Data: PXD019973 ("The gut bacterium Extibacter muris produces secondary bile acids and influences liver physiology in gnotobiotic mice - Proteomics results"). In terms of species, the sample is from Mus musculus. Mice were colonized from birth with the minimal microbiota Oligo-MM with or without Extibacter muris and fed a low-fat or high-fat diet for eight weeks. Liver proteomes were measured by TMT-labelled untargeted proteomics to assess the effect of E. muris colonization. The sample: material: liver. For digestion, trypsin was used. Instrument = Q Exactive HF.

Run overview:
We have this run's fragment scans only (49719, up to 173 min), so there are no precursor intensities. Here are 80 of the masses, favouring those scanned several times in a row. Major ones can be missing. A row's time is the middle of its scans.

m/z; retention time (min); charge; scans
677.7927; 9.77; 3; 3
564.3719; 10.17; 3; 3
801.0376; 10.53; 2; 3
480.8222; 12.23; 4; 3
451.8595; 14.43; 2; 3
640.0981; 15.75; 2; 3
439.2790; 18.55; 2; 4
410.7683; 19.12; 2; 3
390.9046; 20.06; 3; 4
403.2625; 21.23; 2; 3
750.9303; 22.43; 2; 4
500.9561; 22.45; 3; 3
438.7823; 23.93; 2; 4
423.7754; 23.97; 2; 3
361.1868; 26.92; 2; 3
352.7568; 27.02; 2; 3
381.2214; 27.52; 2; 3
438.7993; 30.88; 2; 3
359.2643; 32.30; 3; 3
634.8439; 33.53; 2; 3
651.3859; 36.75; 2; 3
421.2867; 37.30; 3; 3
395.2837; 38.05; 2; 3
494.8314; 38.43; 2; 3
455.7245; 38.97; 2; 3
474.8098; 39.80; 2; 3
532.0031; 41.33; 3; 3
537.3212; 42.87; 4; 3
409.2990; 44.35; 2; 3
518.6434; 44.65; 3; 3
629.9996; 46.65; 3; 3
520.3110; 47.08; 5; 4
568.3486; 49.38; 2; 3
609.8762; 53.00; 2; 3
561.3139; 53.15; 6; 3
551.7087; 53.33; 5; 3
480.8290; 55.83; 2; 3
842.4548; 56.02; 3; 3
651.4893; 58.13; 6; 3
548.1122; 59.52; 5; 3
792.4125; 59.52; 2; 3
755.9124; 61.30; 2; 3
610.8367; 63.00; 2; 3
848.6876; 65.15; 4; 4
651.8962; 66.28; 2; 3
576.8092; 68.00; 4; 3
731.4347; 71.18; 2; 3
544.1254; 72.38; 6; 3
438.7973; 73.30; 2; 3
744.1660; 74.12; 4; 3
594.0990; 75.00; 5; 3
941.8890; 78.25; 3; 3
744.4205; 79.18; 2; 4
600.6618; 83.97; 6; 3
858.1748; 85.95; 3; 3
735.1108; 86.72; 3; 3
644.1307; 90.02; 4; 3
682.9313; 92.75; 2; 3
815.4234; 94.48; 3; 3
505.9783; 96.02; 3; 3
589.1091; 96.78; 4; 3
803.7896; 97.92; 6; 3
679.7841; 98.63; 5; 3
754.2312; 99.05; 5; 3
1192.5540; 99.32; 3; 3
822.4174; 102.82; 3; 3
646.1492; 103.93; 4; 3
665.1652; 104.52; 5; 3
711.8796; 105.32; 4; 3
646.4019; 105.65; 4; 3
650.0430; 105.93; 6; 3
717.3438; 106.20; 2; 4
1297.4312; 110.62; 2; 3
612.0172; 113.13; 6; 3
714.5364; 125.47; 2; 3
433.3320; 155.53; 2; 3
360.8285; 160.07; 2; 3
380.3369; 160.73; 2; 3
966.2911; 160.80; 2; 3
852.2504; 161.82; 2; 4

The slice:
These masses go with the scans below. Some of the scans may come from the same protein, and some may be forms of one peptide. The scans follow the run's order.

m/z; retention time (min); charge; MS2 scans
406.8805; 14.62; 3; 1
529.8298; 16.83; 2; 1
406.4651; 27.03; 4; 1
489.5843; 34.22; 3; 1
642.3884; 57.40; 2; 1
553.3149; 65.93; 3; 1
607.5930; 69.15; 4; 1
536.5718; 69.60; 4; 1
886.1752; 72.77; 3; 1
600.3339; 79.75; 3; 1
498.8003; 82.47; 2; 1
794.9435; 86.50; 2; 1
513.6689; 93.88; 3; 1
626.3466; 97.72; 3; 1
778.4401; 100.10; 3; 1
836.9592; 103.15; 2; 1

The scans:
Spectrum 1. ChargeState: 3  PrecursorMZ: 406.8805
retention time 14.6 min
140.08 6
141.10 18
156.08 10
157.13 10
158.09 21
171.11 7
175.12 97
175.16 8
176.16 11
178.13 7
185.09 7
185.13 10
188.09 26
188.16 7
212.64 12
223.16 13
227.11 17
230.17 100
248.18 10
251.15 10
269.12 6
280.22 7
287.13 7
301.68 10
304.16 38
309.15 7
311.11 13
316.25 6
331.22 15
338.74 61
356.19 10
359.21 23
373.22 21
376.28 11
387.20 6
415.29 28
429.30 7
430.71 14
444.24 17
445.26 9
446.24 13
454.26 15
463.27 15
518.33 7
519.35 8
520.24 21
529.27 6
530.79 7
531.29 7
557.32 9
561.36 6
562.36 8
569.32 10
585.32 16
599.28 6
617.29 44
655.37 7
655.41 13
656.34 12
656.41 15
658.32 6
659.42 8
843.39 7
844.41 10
Annotation: 158.09 = y(1)-NH3, 175.12 = y(1), 230.17 = intact tag, 287.13 = y(2)-NH3, 301.68 = b(3) 2+, 304.16 = y(2), 309.15 = y(5) 2+, 331.22 = a(1), 359.21 = b(1), 387.20 = y(6) 2+, 430.71 = y(7) 2+, 446.24 = b(2), 520.24 = y(4), 585.32 = b(3)-NH3, 599.28 = y(5)-H2O, 617.29 = y(5), 843.39 = y(7)-NH3
First choice: (+229.16)-ESRPSEER
Posterior probability: 0.99

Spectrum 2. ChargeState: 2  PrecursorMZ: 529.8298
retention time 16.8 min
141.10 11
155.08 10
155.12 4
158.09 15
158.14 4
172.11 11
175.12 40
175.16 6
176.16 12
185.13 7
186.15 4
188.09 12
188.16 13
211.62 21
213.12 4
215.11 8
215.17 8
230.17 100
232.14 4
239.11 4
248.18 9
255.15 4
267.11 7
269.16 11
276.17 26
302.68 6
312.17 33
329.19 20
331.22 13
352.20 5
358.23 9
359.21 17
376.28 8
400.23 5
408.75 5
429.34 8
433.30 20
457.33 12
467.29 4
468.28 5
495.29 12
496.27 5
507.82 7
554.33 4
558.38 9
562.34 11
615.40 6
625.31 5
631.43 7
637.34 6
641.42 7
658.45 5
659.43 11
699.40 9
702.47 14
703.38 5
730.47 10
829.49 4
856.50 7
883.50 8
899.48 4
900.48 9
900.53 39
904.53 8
Annotation: 158.09 = y(1)-NH3, 175.12 = y(1), 215.11 = y(2)-NH3, 230.17 = intact tag, 232.14 = y(2), 312.17 = y(3)-NH3, 329.19 = y(3), 400.23 = y(4), 429.34 = a(2), 457.33 = b(2), 558.38 = b(3), 631.43 = a(4), 641.42 = b(4)-H2O, 659.43 = b(4), 702.47 = a(5), 730.47 = b(5)
First choice: (+229.16)-KVTTAPGR
Posterior probability: 0.50
Other candidates: K(+229.16)VTTAPGR, 0.30
Too few site-determining ions to place the modification firmly.

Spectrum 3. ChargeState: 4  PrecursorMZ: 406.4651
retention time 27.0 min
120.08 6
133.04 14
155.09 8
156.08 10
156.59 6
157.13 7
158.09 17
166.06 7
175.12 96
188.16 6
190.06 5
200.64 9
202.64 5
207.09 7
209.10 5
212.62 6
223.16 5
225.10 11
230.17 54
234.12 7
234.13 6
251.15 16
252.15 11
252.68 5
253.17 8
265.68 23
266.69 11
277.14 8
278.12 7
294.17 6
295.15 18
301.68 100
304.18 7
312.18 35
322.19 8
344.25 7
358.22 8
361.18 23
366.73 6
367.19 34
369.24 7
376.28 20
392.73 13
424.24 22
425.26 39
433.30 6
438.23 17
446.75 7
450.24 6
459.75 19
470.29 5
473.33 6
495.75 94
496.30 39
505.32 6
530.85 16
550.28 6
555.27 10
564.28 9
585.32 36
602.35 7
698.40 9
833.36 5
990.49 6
Annotation: 133.04 = immonium C(cam), 156.59 = y(2) 2+, 158.09 = y(1)-NH3, 175.12 = y(1), 209.10 = int HA, 223.16 = int LH-CO, 230.17 = intact tag, 251.15 = int LH, 294.17 = y(2)-H2O, 295.15 = y(2)-NH3, 301.68 = b(3) 2+, 312.18 = y(2), 322.19 = int HAL, 358.22 = b(4) 2+, 425.26 = y(3), 438.23 = b(5) 2+, 470.29 = b(2)-NH3, 495.75 = b(6) 2+, 496.30 = y(4), 555.27 = b(7)-H2O 2+, 564.28 = b(7) 2+, 585.32 = b(3)-NH3, 602.35 = b(3), 698.40 = b(4)-NH3, 990.49 = b(6)
First choice: (+229.16)-RTDLC(+57.02)DHALHR
Posterior probability: 0.99

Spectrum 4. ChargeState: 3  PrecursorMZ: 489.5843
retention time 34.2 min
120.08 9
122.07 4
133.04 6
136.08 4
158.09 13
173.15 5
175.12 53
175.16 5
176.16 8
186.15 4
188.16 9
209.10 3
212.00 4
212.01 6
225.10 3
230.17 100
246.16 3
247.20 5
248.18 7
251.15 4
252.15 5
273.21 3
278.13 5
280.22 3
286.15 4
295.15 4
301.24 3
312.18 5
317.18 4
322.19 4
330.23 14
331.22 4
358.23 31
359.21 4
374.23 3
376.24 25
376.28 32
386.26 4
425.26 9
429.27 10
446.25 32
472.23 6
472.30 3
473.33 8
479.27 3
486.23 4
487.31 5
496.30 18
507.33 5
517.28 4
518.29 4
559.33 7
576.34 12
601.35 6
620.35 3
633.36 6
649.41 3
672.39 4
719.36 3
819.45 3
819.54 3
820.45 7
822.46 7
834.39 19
Relative to scan 3, this peptide measures about 156.10 Da lighter. The peaks in common include scan 3's y(1), y(2), y(3) and y(4). Shifted by that mass, divided by the ion's charge: that scan's b(3) to 446.25 (b(2) here), b(6) to 834.39 (b(5) here), b(7) 2+ to 486.23 (b(6) 2+ here).
Annotation: 133.04 = immonium C(cam), 158.09 = y(1)-NH3, 175.12 = y(1), 230.17 = intact tag, 295.15 = y(2)-NH3, 312.18 = y(2), 317.18 = y(5) 2+, 322.19 = int HAL, 331.22 = b(1), 425.26 = y(3), 446.25 = b(2), 479.27 = y(4)-NH3, 486.23 = b(6) 2+, 496.30 = y(4), 559.33 = b(3), 633.36 = y(5), 719.36 = b(4), 834.39 = b(5)
First choice: (+229.16)-TDLC(+57.02)DHALHR
Posterior probability: 0.99

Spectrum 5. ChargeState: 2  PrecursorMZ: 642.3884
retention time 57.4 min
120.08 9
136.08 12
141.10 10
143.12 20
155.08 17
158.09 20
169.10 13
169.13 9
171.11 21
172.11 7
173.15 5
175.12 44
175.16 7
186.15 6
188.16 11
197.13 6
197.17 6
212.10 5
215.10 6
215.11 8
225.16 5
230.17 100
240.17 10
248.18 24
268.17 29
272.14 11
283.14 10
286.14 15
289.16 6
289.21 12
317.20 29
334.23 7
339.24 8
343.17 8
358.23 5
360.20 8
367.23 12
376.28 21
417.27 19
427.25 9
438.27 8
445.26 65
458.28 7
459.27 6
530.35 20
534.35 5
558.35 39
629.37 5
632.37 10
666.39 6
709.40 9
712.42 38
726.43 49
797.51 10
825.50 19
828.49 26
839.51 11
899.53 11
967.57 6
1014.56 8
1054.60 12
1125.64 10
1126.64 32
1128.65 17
Annotation: 143.12 = int GI-CO, 155.08 = int PG, 158.09 = y(1)-NH3, 171.11 = int GI, 175.12 = y(1), 215.11 = y(2)-NH3, 230.17 = intact tag, 268.17 = int LPG, 272.14 = y(3)-NH3, 289.16 = y(3), 289.21 = a(1), 317.20 = b(1), 343.17 = y(4)-NH3, 360.20 = y(4), 367.23 = int PGIV, 417.27 = a(2), 427.25 = b(2)-H2O, 438.27 = int PGIVA, 445.26 = b(2), 459.27 = y(5), 530.35 = a(3), 558.35 = b(3), 629.37 = y(7), 709.40 = y(8)-NH3, 712.42 = b(5), 726.43 = y(8), 797.51 = a(6), 825.50 = b(6), 839.51 = y(9), 967.57 = y(10)
First choice: (+229.16)-SQLPGIVAGGR
Posterior probability: 0.99

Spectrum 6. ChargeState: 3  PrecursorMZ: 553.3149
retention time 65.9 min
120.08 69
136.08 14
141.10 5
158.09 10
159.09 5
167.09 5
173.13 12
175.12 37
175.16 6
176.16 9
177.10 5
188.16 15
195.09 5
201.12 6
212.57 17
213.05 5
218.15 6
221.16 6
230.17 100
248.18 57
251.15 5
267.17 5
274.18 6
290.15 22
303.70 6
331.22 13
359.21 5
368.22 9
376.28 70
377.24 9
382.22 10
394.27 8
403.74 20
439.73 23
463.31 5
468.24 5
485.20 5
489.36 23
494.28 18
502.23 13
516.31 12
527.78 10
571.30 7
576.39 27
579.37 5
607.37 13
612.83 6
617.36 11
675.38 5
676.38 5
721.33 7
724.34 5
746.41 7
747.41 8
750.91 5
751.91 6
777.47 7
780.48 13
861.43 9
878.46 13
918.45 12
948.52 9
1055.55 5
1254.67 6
Annotation: 120.08 = immonium F, 230.17 = intact tag, 267.17 = b(2) 2+, 376.28 = y(1), 377.24 = b(1), 382.22 = b(4) 2+, 439.73 = b(5) 2+, 468.24 = b(6) 2+, 489.36 = y(2), 502.23 = int RTED, 516.31 = b(2)-NH3, 576.39 = y(3), 617.36 = b(3)-NH3, 746.41 = b(4)-NH3, 780.48 = y(5), 861.43 = b(5)-NH3, 878.46 = b(5), 918.45 = b(6)-NH3
First choice: (+229.16)-FRTEDGFSLK(+229.16)
Posterior probability: 0.99

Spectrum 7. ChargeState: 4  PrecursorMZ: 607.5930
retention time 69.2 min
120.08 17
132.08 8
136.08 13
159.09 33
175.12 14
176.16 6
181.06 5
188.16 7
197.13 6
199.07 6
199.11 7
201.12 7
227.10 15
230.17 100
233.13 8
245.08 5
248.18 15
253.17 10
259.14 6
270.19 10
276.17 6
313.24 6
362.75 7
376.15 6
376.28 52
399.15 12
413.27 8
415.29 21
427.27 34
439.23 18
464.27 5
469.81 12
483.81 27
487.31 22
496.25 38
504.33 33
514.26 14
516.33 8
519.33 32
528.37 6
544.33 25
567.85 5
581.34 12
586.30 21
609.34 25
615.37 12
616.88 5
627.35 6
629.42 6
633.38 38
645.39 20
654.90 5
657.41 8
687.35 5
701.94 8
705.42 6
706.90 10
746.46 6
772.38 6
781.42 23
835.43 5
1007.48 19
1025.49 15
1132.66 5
Annotation: 230.17 = intact tag, 245.08 = b(2), 376.28 = y(1), 399.15 = int PEGD, 487.31 = y(2)-NH3, 496.25 = b(4)-H2O, 504.33 = y(2), 514.26 = b(4), 528.37 = int LGK(+229.16), 544.33 = int GK(+229.16)E, 609.34 = b(5)-H2O, 615.37 = y(3)-H2O, 616.88 = y(6) 2+, 627.35 = b(5), 633.38 = y(3), 645.39 = y(7) 2+, 657.41 = int LGK(+229.16)E, 701.94 = y(8) 2+, 746.46 = y(4), 835.43 = b(7)-H2O, 1007.48 = b(9)-H2O, 1025.49 = b(9)
First choice: EDLRLPEGDLGK(+229.16)EIEQK(+229.16)
Posterior probability: 0.99

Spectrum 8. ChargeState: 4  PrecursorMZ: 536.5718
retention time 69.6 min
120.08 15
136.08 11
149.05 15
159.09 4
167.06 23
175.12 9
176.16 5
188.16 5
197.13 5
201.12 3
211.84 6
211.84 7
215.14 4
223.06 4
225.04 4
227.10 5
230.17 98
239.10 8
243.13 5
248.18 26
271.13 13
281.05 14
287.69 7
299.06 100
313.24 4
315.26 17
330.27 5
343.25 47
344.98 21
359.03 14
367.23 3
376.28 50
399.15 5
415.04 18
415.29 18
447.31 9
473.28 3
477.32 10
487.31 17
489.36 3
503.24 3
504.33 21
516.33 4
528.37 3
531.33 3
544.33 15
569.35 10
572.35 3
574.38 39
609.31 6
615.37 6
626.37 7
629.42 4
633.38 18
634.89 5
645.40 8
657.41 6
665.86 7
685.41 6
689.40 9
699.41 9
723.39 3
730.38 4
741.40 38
Relative to scan 7, the neutral mass is about 284.08 Da lighter. Recurring here: scan 7's y(1), y(2), y(3) and y(7) 2+. Moved by the same mass: scan 7's b(5) to 343.25 (b(1) here), b(9) to 741.40 (b(5) here).
Annotation: 230.17 = intact tag, 315.26 = a(1), 343.25 = b(1), 376.28 = y(1), 399.15 = int PEGD, 487.31 = y(2)-NH3, 504.33 = y(2), 528.37 = int LGK(+229.16), 544.33 = int GK(+229.16)E, 569.35 = b(3), 615.37 = y(3)-H2O, 626.37 = b(4), 633.38 = y(3), 634.89 = b(8) 2+, 645.40 = y(7) 2+, 657.41 = int LGK(+229.16)E, 699.41 = b(9) 2+, 723.39 = b(5)-H2O, 741.40 = b(5)
First choice: (+229.16)-LPEGDLGK(+229.16)EIEQK(+229.16)
Posterior probability: 0.99

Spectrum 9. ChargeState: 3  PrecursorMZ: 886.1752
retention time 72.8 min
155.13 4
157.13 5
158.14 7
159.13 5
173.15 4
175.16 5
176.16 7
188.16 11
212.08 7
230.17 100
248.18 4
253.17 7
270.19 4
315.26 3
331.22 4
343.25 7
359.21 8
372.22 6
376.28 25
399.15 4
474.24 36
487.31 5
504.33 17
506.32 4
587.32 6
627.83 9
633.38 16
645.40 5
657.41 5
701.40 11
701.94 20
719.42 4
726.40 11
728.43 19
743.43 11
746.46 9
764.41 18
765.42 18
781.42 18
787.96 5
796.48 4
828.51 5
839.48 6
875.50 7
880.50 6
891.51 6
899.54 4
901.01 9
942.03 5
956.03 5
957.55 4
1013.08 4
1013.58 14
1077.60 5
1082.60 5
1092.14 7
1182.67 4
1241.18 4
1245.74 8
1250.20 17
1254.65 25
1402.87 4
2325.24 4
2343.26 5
Against scan 7, this peptide measures about 229.16 Da heavier. Recurring here: scan 7's y(1), y(2), y(3), y(4), y(7) 2+ and y(8) 2+. Shifted by that mass: scan 7's b(2) to 474.24, b(4) to 743.43, b(9) to 1254.65.
Annotation: 230.17 = intact tag, 270.19 = int LR, 331.22 = a(1), 359.21 = b(1), 372.22 = b(4) 2+, 376.28 = y(1), 399.15 = int PEGD, 474.24 = b(2), 487.31 = y(2)-NH3, 504.33 = y(2), 587.32 = b(3), 627.83 = b(9) 2+, 633.38 = y(3), 645.40 = y(7) 2+, 657.41 = int LGK(+229.16)E, 701.94 = y(8) 2+, 726.40 = b(4)-NH3, 728.43 = y(15) 3+, 743.43 = b(4), 746.46 = y(4), 787.96 = y(10) 2+, 839.48 = b(5)-NH3, 875.50 = y(5), 880.50 = prec-NH3 3+, 891.51 = b(12) 2+, 901.01 = y(12) 2+, 956.03 = b(13) 2+, 957.55 = y(13) 2+, 1082.60 = b(7), 1092.14 = y(15) 2+, 1254.65 = b(9), 1402.87 = y(8)
First choice: (+229.16)-EDLRLPEGDLGK(+229.16)EIEQK(+229.16)
Posterior probability: 0.99

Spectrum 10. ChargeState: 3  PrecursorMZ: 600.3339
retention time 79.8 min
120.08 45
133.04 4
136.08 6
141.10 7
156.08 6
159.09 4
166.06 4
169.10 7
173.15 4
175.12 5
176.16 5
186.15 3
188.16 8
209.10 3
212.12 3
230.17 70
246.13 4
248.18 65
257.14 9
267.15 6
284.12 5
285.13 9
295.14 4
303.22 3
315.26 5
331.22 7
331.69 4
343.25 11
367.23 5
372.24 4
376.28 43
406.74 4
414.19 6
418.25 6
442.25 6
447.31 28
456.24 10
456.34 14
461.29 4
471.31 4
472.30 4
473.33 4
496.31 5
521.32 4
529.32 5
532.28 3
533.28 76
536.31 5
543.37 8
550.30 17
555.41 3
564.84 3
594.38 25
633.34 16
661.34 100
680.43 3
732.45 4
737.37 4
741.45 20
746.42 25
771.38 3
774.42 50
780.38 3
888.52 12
Annotation: 120.08 = immonium F, 230.17 = intact tag, 257.14 = int HF-CO, 267.15 = int FF-CO, 285.13 = int HF, 295.14 = int FF, 303.22 = a(1), 331.22 = b(1), 376.28 = y(1), 418.25 = b(2), 447.31 = y(2), 456.24 = b(6) 2+, 533.28 = b(3), 594.38 = y(3), 633.34 = a(4), 661.34 = b(4), 741.45 = y(4), 746.42 = a(5), 774.42 = b(5), 888.52 = y(5)
First choice: (+229.16)-TSDQIHFFFAK(+229.16)
Posterior probability: 0.99

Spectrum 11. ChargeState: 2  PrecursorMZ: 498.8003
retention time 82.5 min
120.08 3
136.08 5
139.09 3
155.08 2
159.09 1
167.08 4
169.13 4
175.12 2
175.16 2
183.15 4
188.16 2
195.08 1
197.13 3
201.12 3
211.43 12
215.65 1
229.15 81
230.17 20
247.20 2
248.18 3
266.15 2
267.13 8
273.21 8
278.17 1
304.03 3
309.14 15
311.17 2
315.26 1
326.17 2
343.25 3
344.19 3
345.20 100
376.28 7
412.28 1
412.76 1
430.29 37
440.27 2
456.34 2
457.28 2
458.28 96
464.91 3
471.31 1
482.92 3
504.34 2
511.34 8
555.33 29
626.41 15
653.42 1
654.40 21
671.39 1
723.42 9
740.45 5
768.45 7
Annotation: 169.13 = int PV-CO, 197.13 = int PV, 229.15 = y(2), 230.17 = intact tag, 311.17 = int PVN, 326.17 = y(3)-NH3, 345.20 = b(1), 430.29 = a(2), 440.27 = b(2)-H2O, 458.28 = b(2), 555.33 = b(3), 626.41 = a(4), 654.40 = b(4), 740.45 = a(5), 768.45 = b(5)
First choice: (+229.16)-DIPVNPL
Posterior probability: 0.90

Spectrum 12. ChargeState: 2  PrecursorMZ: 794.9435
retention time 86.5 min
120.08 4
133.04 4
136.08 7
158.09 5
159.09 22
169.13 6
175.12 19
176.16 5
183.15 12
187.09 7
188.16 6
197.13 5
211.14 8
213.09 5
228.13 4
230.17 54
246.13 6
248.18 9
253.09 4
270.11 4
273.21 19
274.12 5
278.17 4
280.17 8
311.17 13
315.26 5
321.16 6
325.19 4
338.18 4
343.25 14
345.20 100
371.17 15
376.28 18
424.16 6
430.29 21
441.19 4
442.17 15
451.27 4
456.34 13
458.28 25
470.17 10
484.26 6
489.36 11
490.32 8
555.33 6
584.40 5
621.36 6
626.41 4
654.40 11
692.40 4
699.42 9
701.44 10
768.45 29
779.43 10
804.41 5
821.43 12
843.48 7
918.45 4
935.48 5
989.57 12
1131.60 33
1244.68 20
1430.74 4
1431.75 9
Relative to scan 11, this peptide measures about 592.29 Da heavier. Shared peaks include scan 11's b(1), b(2), b(3), b(4) and b(5). Shifted by that mass: scan 11's y(2) to 821.43 (y(6) here).
Annotation: 133.04 = immonium C(cam), 136.08 = immonium Y, 158.09 = y(1)-NH3, 169.13 = int PV-CO, 175.12 = y(1), 183.15 = int IP-CO, 197.13 = int PV, 211.14 = int IP, 230.17 = intact tag, 246.13 = int LC(+57.02)-CO, 274.12 = int LC(+57.02), 311.17 = int PVN, 321.16 = y(2)-NH3, 325.19 = int NPL, 338.18 = y(2), 345.20 = b(1), 371.17 = int PLC(+57.02), 430.29 = a(2), 451.27 = y(3), 458.28 = b(2), 484.26 = int PLC(+57.02)I, 555.33 = b(3), 626.41 = a(4), 654.40 = b(4), 768.45 = b(5), 804.41 = y(6)-NH3, 821.43 = y(6), 918.45 = y(7)-NH3, 935.48 = y(7), 1131.60 = y(9), 1244.68 = y(10)
First choice: (+229.16)-DIPVNPLC(+57.02)IYR
Posterior probability: 0.99

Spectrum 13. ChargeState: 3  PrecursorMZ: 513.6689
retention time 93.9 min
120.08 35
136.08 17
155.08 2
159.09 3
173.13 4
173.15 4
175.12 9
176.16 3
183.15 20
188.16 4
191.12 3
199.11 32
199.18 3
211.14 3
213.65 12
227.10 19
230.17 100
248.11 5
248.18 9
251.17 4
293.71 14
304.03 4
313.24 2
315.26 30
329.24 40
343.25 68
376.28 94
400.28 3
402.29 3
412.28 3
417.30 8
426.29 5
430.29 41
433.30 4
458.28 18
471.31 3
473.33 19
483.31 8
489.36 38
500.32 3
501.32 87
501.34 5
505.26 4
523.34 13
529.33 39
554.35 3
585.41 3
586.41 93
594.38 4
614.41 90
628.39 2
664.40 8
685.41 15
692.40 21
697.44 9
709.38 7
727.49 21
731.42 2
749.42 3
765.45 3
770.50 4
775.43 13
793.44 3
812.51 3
Annotation: 183.15 = int LP-CO, 199.11 = int PE-CO, 211.14 = int LP, 227.10 = int PE, 230.17 = intact tag, 293.71 = y(3) 2+, 315.26 = a(1), 343.25 = b(1), 376.28 = y(1), 402.29 = a(2), 412.28 = b(2)-H2O, 430.29 = b(2), 473.33 = a(3), 483.31 = b(3)-H2O, 489.36 = y(2), 501.32 = b(3), 586.41 = y(3), 614.41 = b(4), 697.44 = y(4)-H2O, 727.49 = b(5), 812.51 = y(5)
First choice: (+229.16)-LSALLPEPLK(+229.16)
Posterior probability: 0.99

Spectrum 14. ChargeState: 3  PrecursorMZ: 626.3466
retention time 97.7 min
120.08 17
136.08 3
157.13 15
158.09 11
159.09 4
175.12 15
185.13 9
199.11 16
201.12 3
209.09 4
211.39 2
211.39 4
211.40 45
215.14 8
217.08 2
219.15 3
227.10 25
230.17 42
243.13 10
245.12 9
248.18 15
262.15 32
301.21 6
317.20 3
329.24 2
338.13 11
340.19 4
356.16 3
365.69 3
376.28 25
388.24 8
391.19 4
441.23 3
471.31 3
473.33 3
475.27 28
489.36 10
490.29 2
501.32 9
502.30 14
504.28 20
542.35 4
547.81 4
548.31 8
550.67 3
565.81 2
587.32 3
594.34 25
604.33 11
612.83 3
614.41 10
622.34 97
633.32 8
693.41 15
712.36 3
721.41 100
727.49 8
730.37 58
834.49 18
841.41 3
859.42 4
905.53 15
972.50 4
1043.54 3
Annotation: 120.08 = immonium F, 157.13 = int LA-CO, 158.09 = y(1)-NH3, 175.12 = y(1), 185.13 = int LA, 199.11 = int EP-CO, 209.09 = int EP-H2O, 215.14 = int LE-CO, 217.08 = int ES, 227.10 = int EP, 230.17 = intact tag, 243.13 = int LE, 245.12 = y(2)-NH3, 262.15 = y(2), 301.21 = b(1), 340.19 = int LEP, 365.69 = y(6) 2+, 388.24 = b(2), 391.19 = y(3), 475.27 = b(3), 504.28 = y(4), 594.34 = a(4), 604.33 = b(4)-H2O, 622.34 = b(4), 633.32 = y(5), 693.41 = a(5), 712.36 = y(6)-H2O, 721.41 = b(5), 730.37 = y(6), 834.49 = b(6), 841.41 = y(7)-H2O, 859.42 = y(7), 905.53 = b(7), 972.50 = y(8), 1043.54 = y(9)
First choice: (+229.16)-ASSFVLALEPELESR
Posterior probability: 0.99

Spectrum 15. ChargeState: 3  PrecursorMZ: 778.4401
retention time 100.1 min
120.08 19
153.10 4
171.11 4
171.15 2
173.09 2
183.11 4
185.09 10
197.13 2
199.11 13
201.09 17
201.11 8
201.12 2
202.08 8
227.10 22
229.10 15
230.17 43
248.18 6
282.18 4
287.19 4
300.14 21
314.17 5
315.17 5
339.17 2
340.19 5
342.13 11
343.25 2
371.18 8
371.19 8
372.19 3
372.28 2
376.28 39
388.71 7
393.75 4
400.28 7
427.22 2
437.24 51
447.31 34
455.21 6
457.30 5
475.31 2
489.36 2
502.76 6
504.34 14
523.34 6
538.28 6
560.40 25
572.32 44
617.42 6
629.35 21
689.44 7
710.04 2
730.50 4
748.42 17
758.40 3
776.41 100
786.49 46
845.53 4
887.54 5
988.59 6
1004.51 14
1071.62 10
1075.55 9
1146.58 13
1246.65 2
Annotation: 120.08 = immonium F, 171.11 = int IG, 183.11 = int VT-H2O, 199.11 = int TP, 201.11 = int PM-CO, 201.12 = int VT, 227.10 = int PE, 229.10 = int PM, 230.17 = intact tag, 287.19 = b(1), 300.14 = int PMA, 314.17 = int EIA, 340.19 = int PEI, 371.18 = int PMAA, 372.28 = a(2), 376.28 = y(1), 393.75 = y(5) 2+, 400.28 = b(2), 447.31 = y(2), 457.30 = b(3), 560.40 = y(3), 572.32 = b(4), 629.35 = b(5), 689.44 = y(4), 748.42 = a(6), 758.40 = b(6)-H2O, 776.41 = b(6), 786.49 = y(5), 887.54 = y(6), 988.59 = y(7), 1004.51 = b(8), 1075.55 = b(9), 1146.58 = b(10)
First choice: (+229.16)-GIGN(+0.98)GFPMAAVVTTPEIAK(+229.16) as its M+1 isotope
Posterior probability: 0.90

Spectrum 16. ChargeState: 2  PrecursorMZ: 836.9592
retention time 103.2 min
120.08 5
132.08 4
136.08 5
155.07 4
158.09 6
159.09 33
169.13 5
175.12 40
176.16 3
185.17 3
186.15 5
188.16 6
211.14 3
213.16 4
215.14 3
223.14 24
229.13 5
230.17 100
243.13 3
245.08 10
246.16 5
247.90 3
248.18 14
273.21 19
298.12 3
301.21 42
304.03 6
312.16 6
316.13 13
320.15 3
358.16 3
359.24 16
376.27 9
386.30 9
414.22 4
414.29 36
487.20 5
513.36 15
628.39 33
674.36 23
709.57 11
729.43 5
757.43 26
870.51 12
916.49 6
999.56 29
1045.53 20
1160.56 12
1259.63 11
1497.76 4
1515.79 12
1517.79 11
Annotation: 158.09 = y(1)-NH3, 159.09 = immonium W, 175.12 = y(1), 185.17 = int LV-CO, 213.16 = int LV, 215.14 = int EL-CO, 229.13 = y(2)-NH3, 230.17 = intact tag, 243.13 = int EL, 245.08 = int DE, 246.16 = y(2), 273.21 = a(1), 298.12 = int EW-H2O, 301.21 = b(1), 316.13 = int EW, 358.16 = int DEL, 359.24 = y(3), 386.30 = a(2), 414.29 = b(2), 487.20 = int DELE, 513.36 = b(3), 628.39 = b(4), 674.36 = y(5), 729.43 = a(5), 757.43 = b(5), 870.51 = b(6), 916.49 = y(7), 999.56 = b(7), 1045.53 = y(8), 1160.56 = y(9), 1259.63 = y(10)
First choice: (+229.16)-ALVDELEWEIAR
Posterior probability: 0.99

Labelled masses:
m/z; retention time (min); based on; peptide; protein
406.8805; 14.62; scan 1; (+229.16)-ESRPSEER; Eif3a
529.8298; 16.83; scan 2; (+229.16)-KVTTAPGR (only a guess); Hmga1, if the peptide is right
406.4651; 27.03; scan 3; (+229.16)-RTDLC(+57.02)DHALHR; Cnpy2
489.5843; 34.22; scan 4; (+229.16)-TDLC(+57.02)DHALHR; Cnpy2
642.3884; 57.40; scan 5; (+229.16)-SQLPGIVAGGR; Serpinc1
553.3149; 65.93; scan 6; (+229.16)-FRTEDGFSLK(+229.16); Serpinc1
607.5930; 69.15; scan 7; EDLRLPEGDLGK(+229.16)EIEQK(+229.16); Eif5a
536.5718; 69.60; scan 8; (+229.16)-LPEGDLGK(+229.16)EIEQK(+229.16); Eif5a
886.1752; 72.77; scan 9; (+229.16)-EDLRLPEGDLGK(+229.16)EIEQK(+229.16); Eif5a
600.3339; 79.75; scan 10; (+229.16)-TSDQIHFFFAK(+229.16); Serpinc1
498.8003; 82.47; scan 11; (+229.16)-DIPVNPL; Serpinc1
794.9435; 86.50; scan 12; (+229.16)-DIPVNPLC(+57.02)IYR; Serpinc1
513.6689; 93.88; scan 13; (+229.16)-LSALLPEPLK(+229.16); Agxt2
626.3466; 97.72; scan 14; (+229.16)-ASSFVLALEPELESR; Rpn1
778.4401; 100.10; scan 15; (+229.16)-GIGN(+0.98)GFPMAAVVTTPEIAK(+229.16) as its M+1 isotope; Agxt2
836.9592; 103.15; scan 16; (+229.16)-ALVDELEWEIAR; Cnpy2

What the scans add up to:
- Scans 3, 4 and 16: 3 peptides of Protein canopy homolog 2 (Cnpy2, Q9QXT0). These scans cover residues 33-44 and 167-177 of its 182 residues.
- Scans 5, 6, 10, 11 and 12: 5 peptides of Antithrombin-III (Serpinc1, P32261). These scans cover residues 47-57, 148-158, 356-365 and 382-392 of its 465 residues.
- Scans 7, 8 and 9: 2 peptides of Eukaryotic translation initiation factor 5A-1 (Eif5a, P63242). These scans cover residues 110-126 of its 154 residues.
- Scans 13 and 15: 2 peptides of Alanine--glyoxylate aminotransferase 2, mitochondrial (Agxt2, Q3UEG6). These scans cover residues 152-161 and 350-368 of its 513 residues.